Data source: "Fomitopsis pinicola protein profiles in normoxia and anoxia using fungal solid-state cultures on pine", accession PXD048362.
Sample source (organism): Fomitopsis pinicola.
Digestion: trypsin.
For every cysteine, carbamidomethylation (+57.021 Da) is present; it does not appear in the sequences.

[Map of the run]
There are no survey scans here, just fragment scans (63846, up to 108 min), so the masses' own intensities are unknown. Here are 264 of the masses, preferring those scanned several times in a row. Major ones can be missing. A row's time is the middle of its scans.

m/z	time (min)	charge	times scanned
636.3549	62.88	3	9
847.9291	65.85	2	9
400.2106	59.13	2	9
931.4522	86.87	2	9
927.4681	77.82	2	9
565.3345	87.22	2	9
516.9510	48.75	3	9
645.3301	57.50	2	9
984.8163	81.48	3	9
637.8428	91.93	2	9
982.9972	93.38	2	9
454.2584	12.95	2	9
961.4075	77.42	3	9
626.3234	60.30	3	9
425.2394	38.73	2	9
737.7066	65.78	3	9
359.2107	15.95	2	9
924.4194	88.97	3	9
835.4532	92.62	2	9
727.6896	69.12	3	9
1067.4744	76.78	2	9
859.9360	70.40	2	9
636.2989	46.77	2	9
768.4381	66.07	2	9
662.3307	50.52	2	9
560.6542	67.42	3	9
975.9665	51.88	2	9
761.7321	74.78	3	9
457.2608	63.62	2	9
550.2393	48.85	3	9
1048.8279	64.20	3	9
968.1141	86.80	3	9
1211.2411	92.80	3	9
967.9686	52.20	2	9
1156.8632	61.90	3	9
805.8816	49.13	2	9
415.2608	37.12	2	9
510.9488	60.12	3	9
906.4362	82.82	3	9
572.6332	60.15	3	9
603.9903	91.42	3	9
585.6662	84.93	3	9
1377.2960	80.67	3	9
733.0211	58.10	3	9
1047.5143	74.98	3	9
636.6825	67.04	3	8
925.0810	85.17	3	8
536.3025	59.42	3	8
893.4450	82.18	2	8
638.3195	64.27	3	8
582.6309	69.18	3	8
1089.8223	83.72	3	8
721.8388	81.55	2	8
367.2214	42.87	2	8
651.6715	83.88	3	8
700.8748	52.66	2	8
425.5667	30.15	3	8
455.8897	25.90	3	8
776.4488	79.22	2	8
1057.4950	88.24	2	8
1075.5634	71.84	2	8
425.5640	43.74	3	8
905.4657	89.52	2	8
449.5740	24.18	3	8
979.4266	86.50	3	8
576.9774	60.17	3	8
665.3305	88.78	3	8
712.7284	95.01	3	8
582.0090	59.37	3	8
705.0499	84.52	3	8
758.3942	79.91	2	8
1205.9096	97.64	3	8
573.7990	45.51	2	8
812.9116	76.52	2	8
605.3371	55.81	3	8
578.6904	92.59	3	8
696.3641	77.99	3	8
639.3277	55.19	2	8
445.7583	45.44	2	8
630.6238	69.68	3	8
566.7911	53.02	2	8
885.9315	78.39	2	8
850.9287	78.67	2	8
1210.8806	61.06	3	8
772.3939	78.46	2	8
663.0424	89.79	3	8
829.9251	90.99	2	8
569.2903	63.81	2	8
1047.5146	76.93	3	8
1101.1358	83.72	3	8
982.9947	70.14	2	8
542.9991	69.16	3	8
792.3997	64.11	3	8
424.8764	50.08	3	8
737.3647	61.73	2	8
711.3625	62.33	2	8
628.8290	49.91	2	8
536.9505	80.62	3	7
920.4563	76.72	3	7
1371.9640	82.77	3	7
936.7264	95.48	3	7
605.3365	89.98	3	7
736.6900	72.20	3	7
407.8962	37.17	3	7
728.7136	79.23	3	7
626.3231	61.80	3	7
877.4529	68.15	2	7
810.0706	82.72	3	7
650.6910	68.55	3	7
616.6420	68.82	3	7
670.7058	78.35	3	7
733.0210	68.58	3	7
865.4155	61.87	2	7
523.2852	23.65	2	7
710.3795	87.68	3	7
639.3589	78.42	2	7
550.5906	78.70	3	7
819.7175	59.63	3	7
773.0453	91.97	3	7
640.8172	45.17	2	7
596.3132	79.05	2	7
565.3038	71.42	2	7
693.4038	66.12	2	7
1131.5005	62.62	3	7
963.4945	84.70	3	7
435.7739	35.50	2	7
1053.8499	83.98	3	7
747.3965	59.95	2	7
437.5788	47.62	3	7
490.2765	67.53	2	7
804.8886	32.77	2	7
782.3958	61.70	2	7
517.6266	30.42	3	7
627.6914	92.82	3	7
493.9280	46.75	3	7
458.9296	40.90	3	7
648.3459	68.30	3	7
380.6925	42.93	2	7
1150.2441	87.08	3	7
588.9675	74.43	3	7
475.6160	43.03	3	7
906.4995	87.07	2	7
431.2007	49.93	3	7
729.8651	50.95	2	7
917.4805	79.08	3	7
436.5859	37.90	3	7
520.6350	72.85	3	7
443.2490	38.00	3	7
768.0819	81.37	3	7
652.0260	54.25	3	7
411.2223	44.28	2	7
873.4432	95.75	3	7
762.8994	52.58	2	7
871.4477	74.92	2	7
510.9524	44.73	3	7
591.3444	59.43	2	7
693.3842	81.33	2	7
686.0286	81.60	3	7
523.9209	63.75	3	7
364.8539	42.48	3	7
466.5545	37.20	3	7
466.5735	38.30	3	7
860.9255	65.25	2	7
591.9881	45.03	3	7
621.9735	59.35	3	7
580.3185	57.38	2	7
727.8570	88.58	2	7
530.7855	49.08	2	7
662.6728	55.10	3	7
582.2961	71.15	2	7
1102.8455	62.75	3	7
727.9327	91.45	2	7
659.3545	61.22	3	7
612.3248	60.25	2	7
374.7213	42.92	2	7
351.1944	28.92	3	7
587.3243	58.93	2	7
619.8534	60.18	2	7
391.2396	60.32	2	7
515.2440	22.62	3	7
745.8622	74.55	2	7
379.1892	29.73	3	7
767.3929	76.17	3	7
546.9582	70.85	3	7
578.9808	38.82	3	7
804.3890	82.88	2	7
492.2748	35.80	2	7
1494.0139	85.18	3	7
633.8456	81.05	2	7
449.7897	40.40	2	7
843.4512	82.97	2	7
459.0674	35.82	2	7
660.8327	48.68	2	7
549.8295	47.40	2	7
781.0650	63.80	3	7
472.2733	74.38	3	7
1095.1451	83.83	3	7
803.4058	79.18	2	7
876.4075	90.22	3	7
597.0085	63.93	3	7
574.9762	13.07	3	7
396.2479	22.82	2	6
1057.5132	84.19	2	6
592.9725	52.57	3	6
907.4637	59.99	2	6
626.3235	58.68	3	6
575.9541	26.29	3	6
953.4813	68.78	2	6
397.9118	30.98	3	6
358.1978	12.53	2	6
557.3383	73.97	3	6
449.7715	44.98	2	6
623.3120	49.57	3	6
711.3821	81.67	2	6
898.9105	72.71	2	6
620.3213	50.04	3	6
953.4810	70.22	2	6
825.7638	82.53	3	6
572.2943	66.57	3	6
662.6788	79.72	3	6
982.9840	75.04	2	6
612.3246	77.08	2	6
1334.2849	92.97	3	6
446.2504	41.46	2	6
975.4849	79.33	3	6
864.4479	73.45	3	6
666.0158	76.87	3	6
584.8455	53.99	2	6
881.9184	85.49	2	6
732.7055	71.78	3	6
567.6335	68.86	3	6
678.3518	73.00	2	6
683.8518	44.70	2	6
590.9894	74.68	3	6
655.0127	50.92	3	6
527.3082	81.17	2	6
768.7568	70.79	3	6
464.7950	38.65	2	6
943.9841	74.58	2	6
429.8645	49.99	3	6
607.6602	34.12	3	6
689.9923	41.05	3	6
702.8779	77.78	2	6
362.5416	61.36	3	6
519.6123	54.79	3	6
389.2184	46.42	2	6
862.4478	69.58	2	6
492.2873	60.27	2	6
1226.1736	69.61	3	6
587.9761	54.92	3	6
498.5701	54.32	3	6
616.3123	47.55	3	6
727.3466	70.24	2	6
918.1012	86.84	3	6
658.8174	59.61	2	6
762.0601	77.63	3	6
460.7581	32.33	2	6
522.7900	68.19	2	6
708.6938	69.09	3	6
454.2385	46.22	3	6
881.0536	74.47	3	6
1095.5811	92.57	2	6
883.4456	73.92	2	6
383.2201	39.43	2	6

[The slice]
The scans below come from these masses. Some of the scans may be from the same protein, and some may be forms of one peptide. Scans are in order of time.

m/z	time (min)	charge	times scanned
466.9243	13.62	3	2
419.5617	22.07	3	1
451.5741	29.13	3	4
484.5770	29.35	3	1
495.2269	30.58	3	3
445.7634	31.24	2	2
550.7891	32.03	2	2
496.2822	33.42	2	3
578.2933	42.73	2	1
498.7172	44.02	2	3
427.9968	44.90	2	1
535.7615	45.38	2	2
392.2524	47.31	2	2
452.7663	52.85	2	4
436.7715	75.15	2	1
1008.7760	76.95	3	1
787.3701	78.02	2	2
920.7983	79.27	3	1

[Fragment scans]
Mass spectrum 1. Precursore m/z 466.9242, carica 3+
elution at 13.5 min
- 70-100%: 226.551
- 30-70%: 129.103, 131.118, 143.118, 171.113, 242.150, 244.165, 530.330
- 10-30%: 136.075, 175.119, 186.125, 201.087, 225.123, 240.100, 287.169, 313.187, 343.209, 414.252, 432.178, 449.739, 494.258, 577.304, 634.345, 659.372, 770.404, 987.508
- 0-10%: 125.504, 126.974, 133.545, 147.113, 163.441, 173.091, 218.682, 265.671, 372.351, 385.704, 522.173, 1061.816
Possible sequences:
1. LQAVAEQETGKPK - confident
From: UDP-N-acetylglucosamine diphosphorylase (FOMPIDRAFT_1150677, S8DVN1, Fomitopsis schrenkii)
Peak labels:
mz,ion
147.113,y1
244.165,y2
530.330,y5
265.671,y5(2+)
659.372,y6
987.508,y9
494.258,y9(2+)
242.150,b2
313.187,b3
129.103,y1-H2O
770.404,y7-NH3
385.704,y7-NH3(2+)
449.739,y8-H2O(2+)
225.123,b2-NH3
287.169,internal-TGK

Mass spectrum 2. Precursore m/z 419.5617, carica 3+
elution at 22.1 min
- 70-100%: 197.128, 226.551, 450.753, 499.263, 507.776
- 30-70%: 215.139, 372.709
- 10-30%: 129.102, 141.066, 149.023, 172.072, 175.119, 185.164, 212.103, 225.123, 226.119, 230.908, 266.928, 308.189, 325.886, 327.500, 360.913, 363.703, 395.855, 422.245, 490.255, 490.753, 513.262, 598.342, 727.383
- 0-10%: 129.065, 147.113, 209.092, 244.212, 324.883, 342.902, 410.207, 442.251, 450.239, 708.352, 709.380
Possible sequences:
1. ELNGVELNGRR - confident
From: RRM domain-containing protein (FOMPIDRAFT_1022487, S8EIH4, Fomitopsis schrenkii)
Peak labels:
mz,ion
175.119,y1
308.189,y5(2+)
372.709,y6(2+)
422.245,y7(2+)
450.753,y8(2+)
507.776,y9(2+)
513.262,b5
598.342,y5-NH3
727.383,y6-NH3
363.703,y6-H2O(2+)
499.263,y9-NH3(2+)
225.123,b2-H2O
215.139,a2
172.072,internal-NG

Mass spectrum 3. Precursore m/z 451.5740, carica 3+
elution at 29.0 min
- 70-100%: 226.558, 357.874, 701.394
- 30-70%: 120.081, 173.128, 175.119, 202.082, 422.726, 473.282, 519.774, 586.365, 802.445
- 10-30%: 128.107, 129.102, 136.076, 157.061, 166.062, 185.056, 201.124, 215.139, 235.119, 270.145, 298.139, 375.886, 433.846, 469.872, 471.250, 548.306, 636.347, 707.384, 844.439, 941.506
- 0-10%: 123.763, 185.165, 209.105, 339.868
Possible sequences:
1. SNIPPHAFGASVR - confident
From: Ribosomal protein L35Ae (FOMPIDRAFT_1047412, S8FP46, Fomitopsis schrenkii)
Peak labels:
mz,ion
175.119,y1
636.347,y6
707.384,y7
844.439,y8
422.726,y8(2+)
471.250,y9(2+)
519.774,y10(2+)
202.082,b2
185.056,b2-NH3
298.139,b3-NH3
120.081,immonium F

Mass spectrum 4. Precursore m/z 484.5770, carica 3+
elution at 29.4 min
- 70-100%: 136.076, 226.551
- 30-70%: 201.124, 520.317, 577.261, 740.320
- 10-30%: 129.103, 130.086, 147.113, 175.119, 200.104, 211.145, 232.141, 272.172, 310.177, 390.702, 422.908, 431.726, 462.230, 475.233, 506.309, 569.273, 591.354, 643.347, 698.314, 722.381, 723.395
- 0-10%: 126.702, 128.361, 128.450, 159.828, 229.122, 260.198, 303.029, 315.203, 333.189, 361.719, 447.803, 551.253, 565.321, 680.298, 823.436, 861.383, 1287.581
Possible sequences:
1. ERPEGEYAPLYK - confident
From: NADP-dependent oxidoreductase domain-containing protein (FOMPIDRAFT_1022371, S8FQ17, Fomitopsis schrenkii)
Peak labels:
mz,ion
147.113,y1
310.177,y2
520.317,y4
591.354,y5
569.273,b5
698.314,b6
861.383,b7
129.103,y1-H2O
130.086,y1-NH3
462.230,y8-NH3(2+)
551.253,b5-H2O
680.298,b6-H2O
136.076,immonium Y

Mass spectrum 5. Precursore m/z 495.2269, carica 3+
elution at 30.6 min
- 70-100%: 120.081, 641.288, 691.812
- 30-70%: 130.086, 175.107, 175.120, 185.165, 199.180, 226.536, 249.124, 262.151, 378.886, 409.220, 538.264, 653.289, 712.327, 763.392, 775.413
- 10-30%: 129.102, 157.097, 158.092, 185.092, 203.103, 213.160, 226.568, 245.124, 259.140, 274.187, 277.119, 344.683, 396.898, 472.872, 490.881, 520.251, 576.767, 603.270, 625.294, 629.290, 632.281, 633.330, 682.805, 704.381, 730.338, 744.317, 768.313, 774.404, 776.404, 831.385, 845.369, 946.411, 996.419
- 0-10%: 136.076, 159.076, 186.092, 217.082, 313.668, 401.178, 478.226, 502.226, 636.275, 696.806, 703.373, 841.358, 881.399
Possible sequences:
1. TTERDLDDEFSR - confident
From: RRM domain-containing protein (FOMPIDRAFT_1022487, S8EIH4, Fomitopsis schrenkii)
Peak labels:
mz,ion
175.120,y1
262.151,y2
409.220,y3
538.264,y4
653.289,y5
768.313,y6
881.399,y7
996.419,y8
576.767,y9(2+)
641.288,y10(2+)
691.812,y11(2+)
203.103,b2
603.270,b5
831.385,b7
946.411,b8
158.092,y1-NH3
245.124,y2-NH3
520.251,y4-H2O
632.281,y10-H2O(2+)
682.805,y11-H2O(2+)
185.092,b2-H2O
175.107,a2
249.124,internal-EF-CO
277.119,internal-EF
401.178,internal-ERD
502.226,internal-TERD
120.081,immonium F

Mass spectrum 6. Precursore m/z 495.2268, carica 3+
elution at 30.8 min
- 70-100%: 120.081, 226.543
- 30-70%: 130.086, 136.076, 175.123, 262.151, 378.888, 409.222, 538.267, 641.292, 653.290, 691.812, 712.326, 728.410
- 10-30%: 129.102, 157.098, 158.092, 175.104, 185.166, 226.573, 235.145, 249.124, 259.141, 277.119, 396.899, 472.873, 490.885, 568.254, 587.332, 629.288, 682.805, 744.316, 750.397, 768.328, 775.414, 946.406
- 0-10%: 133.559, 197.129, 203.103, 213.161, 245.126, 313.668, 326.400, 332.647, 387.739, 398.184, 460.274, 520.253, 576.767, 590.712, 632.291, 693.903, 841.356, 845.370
The same precursor as scan 5 and at about the same time. Shared peaks include scan 5's y2, y3, y4, y5, y6, y9(2+), y10(2+) and y11(2+).
Possible sequences:
1. TTERDLDDEFSR - confident
From: RRM domain-containing protein (FOMPIDRAFT_1022487, S8EIH4, Fomitopsis schrenkii)
Peak labels:
mz,ion
262.151,y2
409.222,y3
538.267,y4
653.290,y5
768.328,y6
576.767,y9(2+)
641.292,y10(2+)
691.812,y11(2+)
203.103,b2
946.406,b8
158.092,y1-NH3
245.126,y2-NH3
520.253,y4-H2O
568.254,y9-NH3(2+)
632.291,y10-H2O(2+)
682.805,y11-H2O(2+)
175.104,a2
120.081,immonium F

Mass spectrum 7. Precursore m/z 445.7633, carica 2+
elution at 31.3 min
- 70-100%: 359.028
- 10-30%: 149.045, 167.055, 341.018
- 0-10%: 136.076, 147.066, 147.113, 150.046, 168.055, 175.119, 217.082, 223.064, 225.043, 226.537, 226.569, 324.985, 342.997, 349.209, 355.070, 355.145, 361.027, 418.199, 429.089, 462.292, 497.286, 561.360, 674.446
Possible sequences:
1. TDLVITTK - probable
From: NADP-dependent oxidoreductase domain-containing protein (FOMPIDRAFT_1022371, S8FQ17, Fomitopsis schrenkii)
Peak labels:
mz,ion
147.113,y1
349.209,y3
462.292,y4
561.360,y5
674.446,y6
217.082,b2

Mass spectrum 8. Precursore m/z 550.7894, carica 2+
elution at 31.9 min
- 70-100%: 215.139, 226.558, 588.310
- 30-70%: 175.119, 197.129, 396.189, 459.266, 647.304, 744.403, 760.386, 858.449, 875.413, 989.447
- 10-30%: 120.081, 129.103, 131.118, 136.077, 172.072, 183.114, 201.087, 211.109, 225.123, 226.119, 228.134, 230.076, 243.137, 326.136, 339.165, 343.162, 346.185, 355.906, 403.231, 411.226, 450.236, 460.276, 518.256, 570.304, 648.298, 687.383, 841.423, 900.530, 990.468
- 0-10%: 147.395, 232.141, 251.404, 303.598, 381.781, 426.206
Possible sequences:
1. ELNGVELNGR - confident
From: RRM domain-containing protein (FOMPIDRAFT_1022487, S8EIH4, Fomitopsis schrenkii)
Peak labels:
mz,ion
175.119,y1
232.141,y2
346.185,y3
459.266,y4
588.310,y5
687.383,y6
744.403,y7
858.449,y8
243.137,b2
570.304,y5-H2O
841.423,y8-NH3
225.123,b2-H2O
339.165,b3-H2O
396.189,b4-H2O
215.139,a2
Probably co-isolated: LNDIEDVER, charge 2, m/z 551.77; its peaks: b2 228.134, b3 343.162, y3 403.231, y4 518.256, y5 647.304, y6 760.386, y7 875.413

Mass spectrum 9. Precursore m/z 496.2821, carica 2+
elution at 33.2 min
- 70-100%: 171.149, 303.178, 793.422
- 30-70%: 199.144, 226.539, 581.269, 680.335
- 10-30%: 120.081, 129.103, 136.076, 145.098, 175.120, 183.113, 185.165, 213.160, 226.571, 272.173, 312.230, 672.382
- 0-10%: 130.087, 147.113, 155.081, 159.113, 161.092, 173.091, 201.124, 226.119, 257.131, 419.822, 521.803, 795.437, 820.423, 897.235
Possible sequences:
1. VVIVYDQR - confident
From: RRM domain-containing protein (FOMPIDRAFT_1022487, S8EIH4, Fomitopsis schrenkii)
Peak labels:
mz,ion
175.120,y1
303.178,y2
581.269,y4
680.335,y5
793.422,y6
199.144,b2
312.230,b3
171.149,a2
185.165,internal-VI-CO
213.160,internal-VI
136.076,immonium Y

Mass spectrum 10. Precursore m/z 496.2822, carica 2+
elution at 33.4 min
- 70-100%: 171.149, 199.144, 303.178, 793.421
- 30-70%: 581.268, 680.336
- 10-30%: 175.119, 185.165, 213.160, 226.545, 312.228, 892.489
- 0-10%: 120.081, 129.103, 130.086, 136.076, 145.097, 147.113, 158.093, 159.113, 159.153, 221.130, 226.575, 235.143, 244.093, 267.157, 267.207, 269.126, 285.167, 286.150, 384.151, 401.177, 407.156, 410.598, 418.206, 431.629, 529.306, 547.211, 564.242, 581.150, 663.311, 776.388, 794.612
The same precursor as scan 9 and at about the same time. Shared peaks include that scan's b2, b3, y1, y2, y4, y5 and y6.
Possible sequences:
1. VVIVYDQR - confident
From: RRM domain-containing protein (FOMPIDRAFT_1022487, S8EIH4, Fomitopsis schrenkii)
Peak labels:
mz,ion
175.119,y1
303.178,y2
418.206,y3
581.268,y4
680.336,y5
793.421,y6
892.489,y7
199.144,b2
312.228,b3
158.093,y1-NH3
285.167,y2-H2O
286.150,y2-NH3
401.177,y3-NH3
564.242,y4-NH3
663.311,y5-NH3
776.388,y6-NH3
171.149,a2
185.165,internal-VI-CO
213.160,internal-VI
244.093,internal-DQ
407.156,internal-YDQ
136.076,immonium Y

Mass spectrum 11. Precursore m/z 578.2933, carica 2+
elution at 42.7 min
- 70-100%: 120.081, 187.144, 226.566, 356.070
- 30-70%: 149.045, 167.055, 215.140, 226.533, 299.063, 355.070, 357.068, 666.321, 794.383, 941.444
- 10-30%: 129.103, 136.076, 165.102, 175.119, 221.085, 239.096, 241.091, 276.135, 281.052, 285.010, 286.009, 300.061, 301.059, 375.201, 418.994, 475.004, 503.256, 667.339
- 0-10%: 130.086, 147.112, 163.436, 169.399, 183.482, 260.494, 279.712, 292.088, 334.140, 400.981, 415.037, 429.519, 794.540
Possible sequences:
1. TLFQYQAER - confident
From: UDP-N-acetylglucosamine diphosphorylase (FOMPIDRAFT_1150677, S8DVN1, Fomitopsis schrenkii)
Peak labels:
mz,ion
175.119,y1
375.201,y3
503.256,y4
666.321,y5
794.383,y6
941.444,y7
215.140,b2
187.144,a2
120.081,immonium F
136.076,immonium Y

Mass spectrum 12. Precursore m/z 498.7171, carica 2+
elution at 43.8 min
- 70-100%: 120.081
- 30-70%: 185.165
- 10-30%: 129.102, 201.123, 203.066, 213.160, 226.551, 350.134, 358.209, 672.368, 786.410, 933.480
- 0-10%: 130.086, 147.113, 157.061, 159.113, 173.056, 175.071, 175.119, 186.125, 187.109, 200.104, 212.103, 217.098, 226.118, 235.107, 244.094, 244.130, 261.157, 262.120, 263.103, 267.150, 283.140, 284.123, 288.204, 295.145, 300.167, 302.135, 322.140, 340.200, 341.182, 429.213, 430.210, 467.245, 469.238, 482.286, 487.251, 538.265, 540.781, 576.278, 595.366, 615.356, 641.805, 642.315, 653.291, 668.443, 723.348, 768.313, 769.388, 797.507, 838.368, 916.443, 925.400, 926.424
Against scan 6, the neutral mass is about 487.24 Da lighter. The peaks in common include scan 6's y4, y5 and y6.
Possible sequences:
1. DLDDEFSR - confident
From: RRM domain-containing protein (FOMPIDRAFT_1022487, S8EIH4, Fomitopsis schrenkii)
Peak labels:
mz,ion
175.119,y1
538.265,y4
653.291,y5
768.313,y6
201.123,a2
120.081,immonium F
Probably co-isolated: LVSDFFNGKEPNK, charge 3, m/z 498.92; its peaks: y1 147.113, b2 213.160, y2 261.157, y3 358.209, y4 487.251, y6 672.368, y7 786.410, y8 933.480

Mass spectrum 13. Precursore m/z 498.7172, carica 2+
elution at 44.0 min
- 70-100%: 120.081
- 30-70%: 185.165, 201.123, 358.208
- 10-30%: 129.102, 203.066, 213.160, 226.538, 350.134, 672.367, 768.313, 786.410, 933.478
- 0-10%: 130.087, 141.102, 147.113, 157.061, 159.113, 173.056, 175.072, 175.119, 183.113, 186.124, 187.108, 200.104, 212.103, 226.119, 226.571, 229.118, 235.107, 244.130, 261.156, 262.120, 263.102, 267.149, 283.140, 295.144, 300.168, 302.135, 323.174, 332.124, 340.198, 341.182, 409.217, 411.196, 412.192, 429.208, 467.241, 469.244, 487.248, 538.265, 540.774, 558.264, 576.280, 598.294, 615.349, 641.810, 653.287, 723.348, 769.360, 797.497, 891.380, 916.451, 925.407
Same precursor as scan 12 and at about the same time. Recurring here: that scan's y1, y4, y5 and y6.
Possible sequences:
1. DLDDEFSR - confident
From: RRM domain-containing protein (FOMPIDRAFT_1022487, S8EIH4, Fomitopsis schrenkii)
Peak labels:
mz,ion
175.119,y1
409.217,y3
538.265,y4
653.287,y5
768.313,y6
229.118,b2
201.123,a2
120.081,immonium F
Probably co-isolated: LVSDFFNGKEPNK, charge 3, m/z 498.92; its peaks: y1 147.113, b2 213.160, y2 261.156, y3 358.208, y4 487.248, y5 615.349, y6 672.367, y7 786.410, y8 933.478

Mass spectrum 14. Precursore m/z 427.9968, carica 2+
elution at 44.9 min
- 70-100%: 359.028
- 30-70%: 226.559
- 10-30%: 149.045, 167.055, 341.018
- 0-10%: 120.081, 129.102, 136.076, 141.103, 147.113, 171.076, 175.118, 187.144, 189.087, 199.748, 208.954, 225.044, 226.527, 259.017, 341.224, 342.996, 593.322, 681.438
Possible sequences: unknown

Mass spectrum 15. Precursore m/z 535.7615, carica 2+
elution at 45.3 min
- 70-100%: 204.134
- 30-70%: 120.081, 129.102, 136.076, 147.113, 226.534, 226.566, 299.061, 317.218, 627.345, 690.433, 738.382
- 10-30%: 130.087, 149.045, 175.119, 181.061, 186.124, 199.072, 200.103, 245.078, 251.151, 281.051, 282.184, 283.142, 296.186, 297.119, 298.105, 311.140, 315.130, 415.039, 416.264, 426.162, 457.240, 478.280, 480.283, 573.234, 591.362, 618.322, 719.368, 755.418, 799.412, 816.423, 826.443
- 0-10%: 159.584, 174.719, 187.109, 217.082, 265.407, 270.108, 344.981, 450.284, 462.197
Possible sequences:
1. EDAQFYLGK - confident
From: Ribosomal protein L35Ae (FOMPIDRAFT_1047412, S8FP46, Fomitopsis schrenkii)
Peak labels:
mz,ion
147.113,y1
204.134,y2
317.218,y3
480.283,y4
627.345,y5
755.418,y6
826.443,y7
245.078,b2
129.102,y1-H2O
130.087,y1-NH3
186.124,y2-H2O
187.109,y2-NH3
738.382,y6-NH3
298.105,b3-H2O
426.162,b4-H2O
573.234,b5-H2O
217.082,a2
200.103,internal-AQ
311.140,internal-FY
315.130,internal-DAQ
462.197,internal-DAQF
120.081,immonium F
136.076,immonium Y
Probably co-isolated: VGALHIVPPTSDAAVR, charge 3, m/z 534.97; its peaks: y1 175.119, y4 416.264, b5 478.280, b6 591.362, y6 618.322, b7 690.433, y7 719.368, y8 816.423

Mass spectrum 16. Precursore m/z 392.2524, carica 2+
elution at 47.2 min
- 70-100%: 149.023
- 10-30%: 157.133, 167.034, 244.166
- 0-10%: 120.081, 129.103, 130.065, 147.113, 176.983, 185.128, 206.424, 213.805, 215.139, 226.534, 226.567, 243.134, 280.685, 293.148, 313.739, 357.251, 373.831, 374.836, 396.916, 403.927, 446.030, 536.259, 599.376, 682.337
Possible sequences:
1. ALELIPK - probable
From: NADP-dependent oxidoreductase domain-containing protein (FOMPIDRAFT_1022371, S8FQ17, Fomitopsis schrenkii)
Peak labels:
mz,ion
147.113,y1
244.166,y2
357.251,y3
599.376,y5
185.128,b2
129.103,y1-H2O
157.133,a2

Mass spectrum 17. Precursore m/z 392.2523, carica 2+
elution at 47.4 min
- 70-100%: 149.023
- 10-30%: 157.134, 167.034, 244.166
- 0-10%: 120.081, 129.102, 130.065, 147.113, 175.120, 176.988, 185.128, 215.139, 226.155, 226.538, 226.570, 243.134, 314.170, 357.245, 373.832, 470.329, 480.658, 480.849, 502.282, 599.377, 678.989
The same precursor as scan 16 and at about the same time. The peaks in common include that scan's b2, y1, y2, y3 and y5.
Possible sequences:
1. ALELIPK - confident
From: NADP-dependent oxidoreductase domain-containing protein (FOMPIDRAFT_1022371, S8FQ17, Fomitopsis schrenkii)
Peak labels:
mz,ion
147.113,y1
244.166,y2
357.245,y3
470.329,y4
599.377,y5
185.128,b2
314.170,b3
129.102,y1-H2O
226.155,y2-H2O
157.134,a2

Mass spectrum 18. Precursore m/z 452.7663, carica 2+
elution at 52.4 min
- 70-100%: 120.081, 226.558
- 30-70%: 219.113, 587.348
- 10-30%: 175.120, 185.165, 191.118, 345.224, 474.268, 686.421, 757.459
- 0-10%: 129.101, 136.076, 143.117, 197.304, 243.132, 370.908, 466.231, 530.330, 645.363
Possible sequences:
1. FAVLEVAR - confident
From: UDP-N-acetylglucosamine diphosphorylase (FOMPIDRAFT_1150677, S8DVN1, Fomitopsis schrenkii)
Peak labels:
mz,ion
175.120,y1
345.224,y3
474.268,y4
587.348,y5
686.421,y6
757.459,y7
219.113,b2
191.118,a2
120.081,immonium F

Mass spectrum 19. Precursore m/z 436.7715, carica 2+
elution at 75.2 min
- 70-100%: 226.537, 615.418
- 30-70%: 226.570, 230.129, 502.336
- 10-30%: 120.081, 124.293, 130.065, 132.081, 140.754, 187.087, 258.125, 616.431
Possible sequences:
1. AWLTLLR - likely
From: Beta-mannosidase B (DAEQUDRAFT_756879, A0A165QI11, Daedalea quercina), if the peptide is right
Peak labels:
mz,ion
502.336,y4
615.418,y5
258.125,b2
230.129,a2

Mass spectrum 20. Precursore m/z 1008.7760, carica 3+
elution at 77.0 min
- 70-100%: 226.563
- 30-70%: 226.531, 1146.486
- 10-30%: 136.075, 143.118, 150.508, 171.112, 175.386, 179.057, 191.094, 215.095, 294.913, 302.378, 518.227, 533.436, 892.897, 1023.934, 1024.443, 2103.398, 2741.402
Possible sequences:
1. VAYDNGINMFDTAEVYADGNSEREMGR - possible
From: NADP-dependent oxidoreductase domain-containing protein (FOMPIDRAFT_1022371, S8FQ17, Fomitopsis schrenkii), if the peptide is right
Peak labels:
mz,ion
518.227,y9(2+)
892.897,y16(2+)
1023.934,y18(2+)
1146.486,y20(2+)
171.112,b2
143.118,a2
136.075,immonium Y
1024.443,y18(2+) M+1

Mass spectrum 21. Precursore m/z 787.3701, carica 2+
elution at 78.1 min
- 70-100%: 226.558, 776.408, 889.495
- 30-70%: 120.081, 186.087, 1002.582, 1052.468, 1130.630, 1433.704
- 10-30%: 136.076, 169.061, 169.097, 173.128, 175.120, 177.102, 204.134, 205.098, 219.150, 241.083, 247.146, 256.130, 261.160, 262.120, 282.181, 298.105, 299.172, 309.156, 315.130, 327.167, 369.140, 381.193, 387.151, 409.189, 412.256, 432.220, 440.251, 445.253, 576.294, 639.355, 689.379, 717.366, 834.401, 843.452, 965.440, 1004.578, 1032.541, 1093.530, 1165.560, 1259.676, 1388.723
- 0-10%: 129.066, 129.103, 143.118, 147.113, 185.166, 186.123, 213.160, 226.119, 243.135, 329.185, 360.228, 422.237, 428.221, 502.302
Possible sequences:
1. GFGFISMSTVDEAGR - confident
From: RRM domain-containing protein (FOMPIDRAFT_1022487, S8EIH4, Fomitopsis schrenkii)
Peak labels:
mz,ion
175.120,y1
432.220,y4
834.401,y8
965.440,y9
1052.468,y10
1165.560,y11
205.098,b2
262.120,b3
409.189,b4
177.102,a2
381.193,a4
120.081,immonium F
Probably co-isolated: GQEEQLISLMQAAR, charge 2, m/z 787.40; its peaks: b2 186.087, b3 315.130, y4 445.253, y5 576.294, y6 689.379, y7 776.408, y8 889.495, y9 1002.582, y11 1259.676, y12 1388.723

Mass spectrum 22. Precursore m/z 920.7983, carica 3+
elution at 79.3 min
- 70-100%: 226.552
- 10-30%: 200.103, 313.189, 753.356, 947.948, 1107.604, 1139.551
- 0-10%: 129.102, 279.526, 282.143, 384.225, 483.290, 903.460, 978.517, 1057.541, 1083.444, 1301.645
Possible sequences: not identified

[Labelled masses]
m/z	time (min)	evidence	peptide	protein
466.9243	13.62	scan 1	LQAVAEQETGKPK	UDP-N-acetylglucosamine diphosphorylase (S8DVN1)
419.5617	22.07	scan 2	ELNGVELNGRR	RRM domain-containing protein (S8EIH4)
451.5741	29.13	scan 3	SNIPPHAFGASVR	Ribosomal protein L35Ae (S8FP46)
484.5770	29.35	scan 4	ERPEGEYAPLYK	NADP-dependent oxidoreductase domain-containing protein (S8FQ17)
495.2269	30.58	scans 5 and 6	TTERDLDDEFSR	RRM domain-containing protein (S8EIH4)
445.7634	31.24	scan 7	TDLVITTK	NADP-dependent oxidoreductase domain-containing protein (S8FQ17)
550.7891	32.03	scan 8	ELNGVELNGR	RRM domain-containing protein (S8EIH4)
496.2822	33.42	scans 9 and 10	VVIVYDQR	RRM domain-containing protein (S8EIH4)
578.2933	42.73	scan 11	TLFQYQAER	UDP-N-acetylglucosamine diphosphorylase (S8DVN1)
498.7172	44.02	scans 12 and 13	DLDDEFSR	RRM domain-containing protein (S8EIH4)
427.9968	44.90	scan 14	unlabelled	-
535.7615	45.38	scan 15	EDAQFYLGK	Ribosomal protein L35Ae (S8FP46)
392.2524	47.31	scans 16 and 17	ALELIPK	NADP-dependent oxidoreductase domain-containing protein (S8FQ17)
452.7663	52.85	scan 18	FAVLEVAR	UDP-N-acetylglucosamine diphosphorylase (S8DVN1)
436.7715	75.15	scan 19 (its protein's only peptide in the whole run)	AWLTLLR (uncertain)	Beta-mannosidase B (A0A165QI11), if the peptide is right (rests on one peptide)
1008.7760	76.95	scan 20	VAYDNGINMFDTAEVYADGNSEREMGR (uncertain)	NADP-dependent oxidoreductase domain-containing protein (S8FQ17), if the peptide is right
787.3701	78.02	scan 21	GFGFISMSTVDEAGR	RRM domain-containing protein (S8EIH4)
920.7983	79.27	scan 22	unlabelled	-

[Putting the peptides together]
- Scans 1, 11 and 18: 3 peptides of UDP-N-acetylglucosamine diphosphorylase (FOMPIDRAFT_1150677, S8DVN1, Fomitopsis schrenkii). These scans cover residues 133-141, 145-157 and 401-408 of its 491 residues.
- Scans 2, 5, 6, 8, 9, 10, 12, 13 and 21: 6 peptides of RRM domain-containing protein (FOMPIDRAFT_1022487, S8EIH4, Fomitopsis schrenkii). These scans cover residues 86-97, 104-111, 117-131 and 135-145 of its 273 residues.
- Scans 3 and 15: 2 peptides of Ribosomal protein L35Ae (FOMPIDRAFT_1047412, S8FP46, Fomitopsis schrenkii). These scans cover residues 38-46 and 86-98 of its 106 residues.
- Scans 4, 7, 16 and 17: 3 peptides of NADP-dependent oxidoreductase domain-containing protein (FOMPIDRAFT_1022371, S8FQ17, Fomitopsis schrenkii). These scans cover residues 84-91, 197-208 and 313-319 of its 353 residues. Scan 20 may belong here too.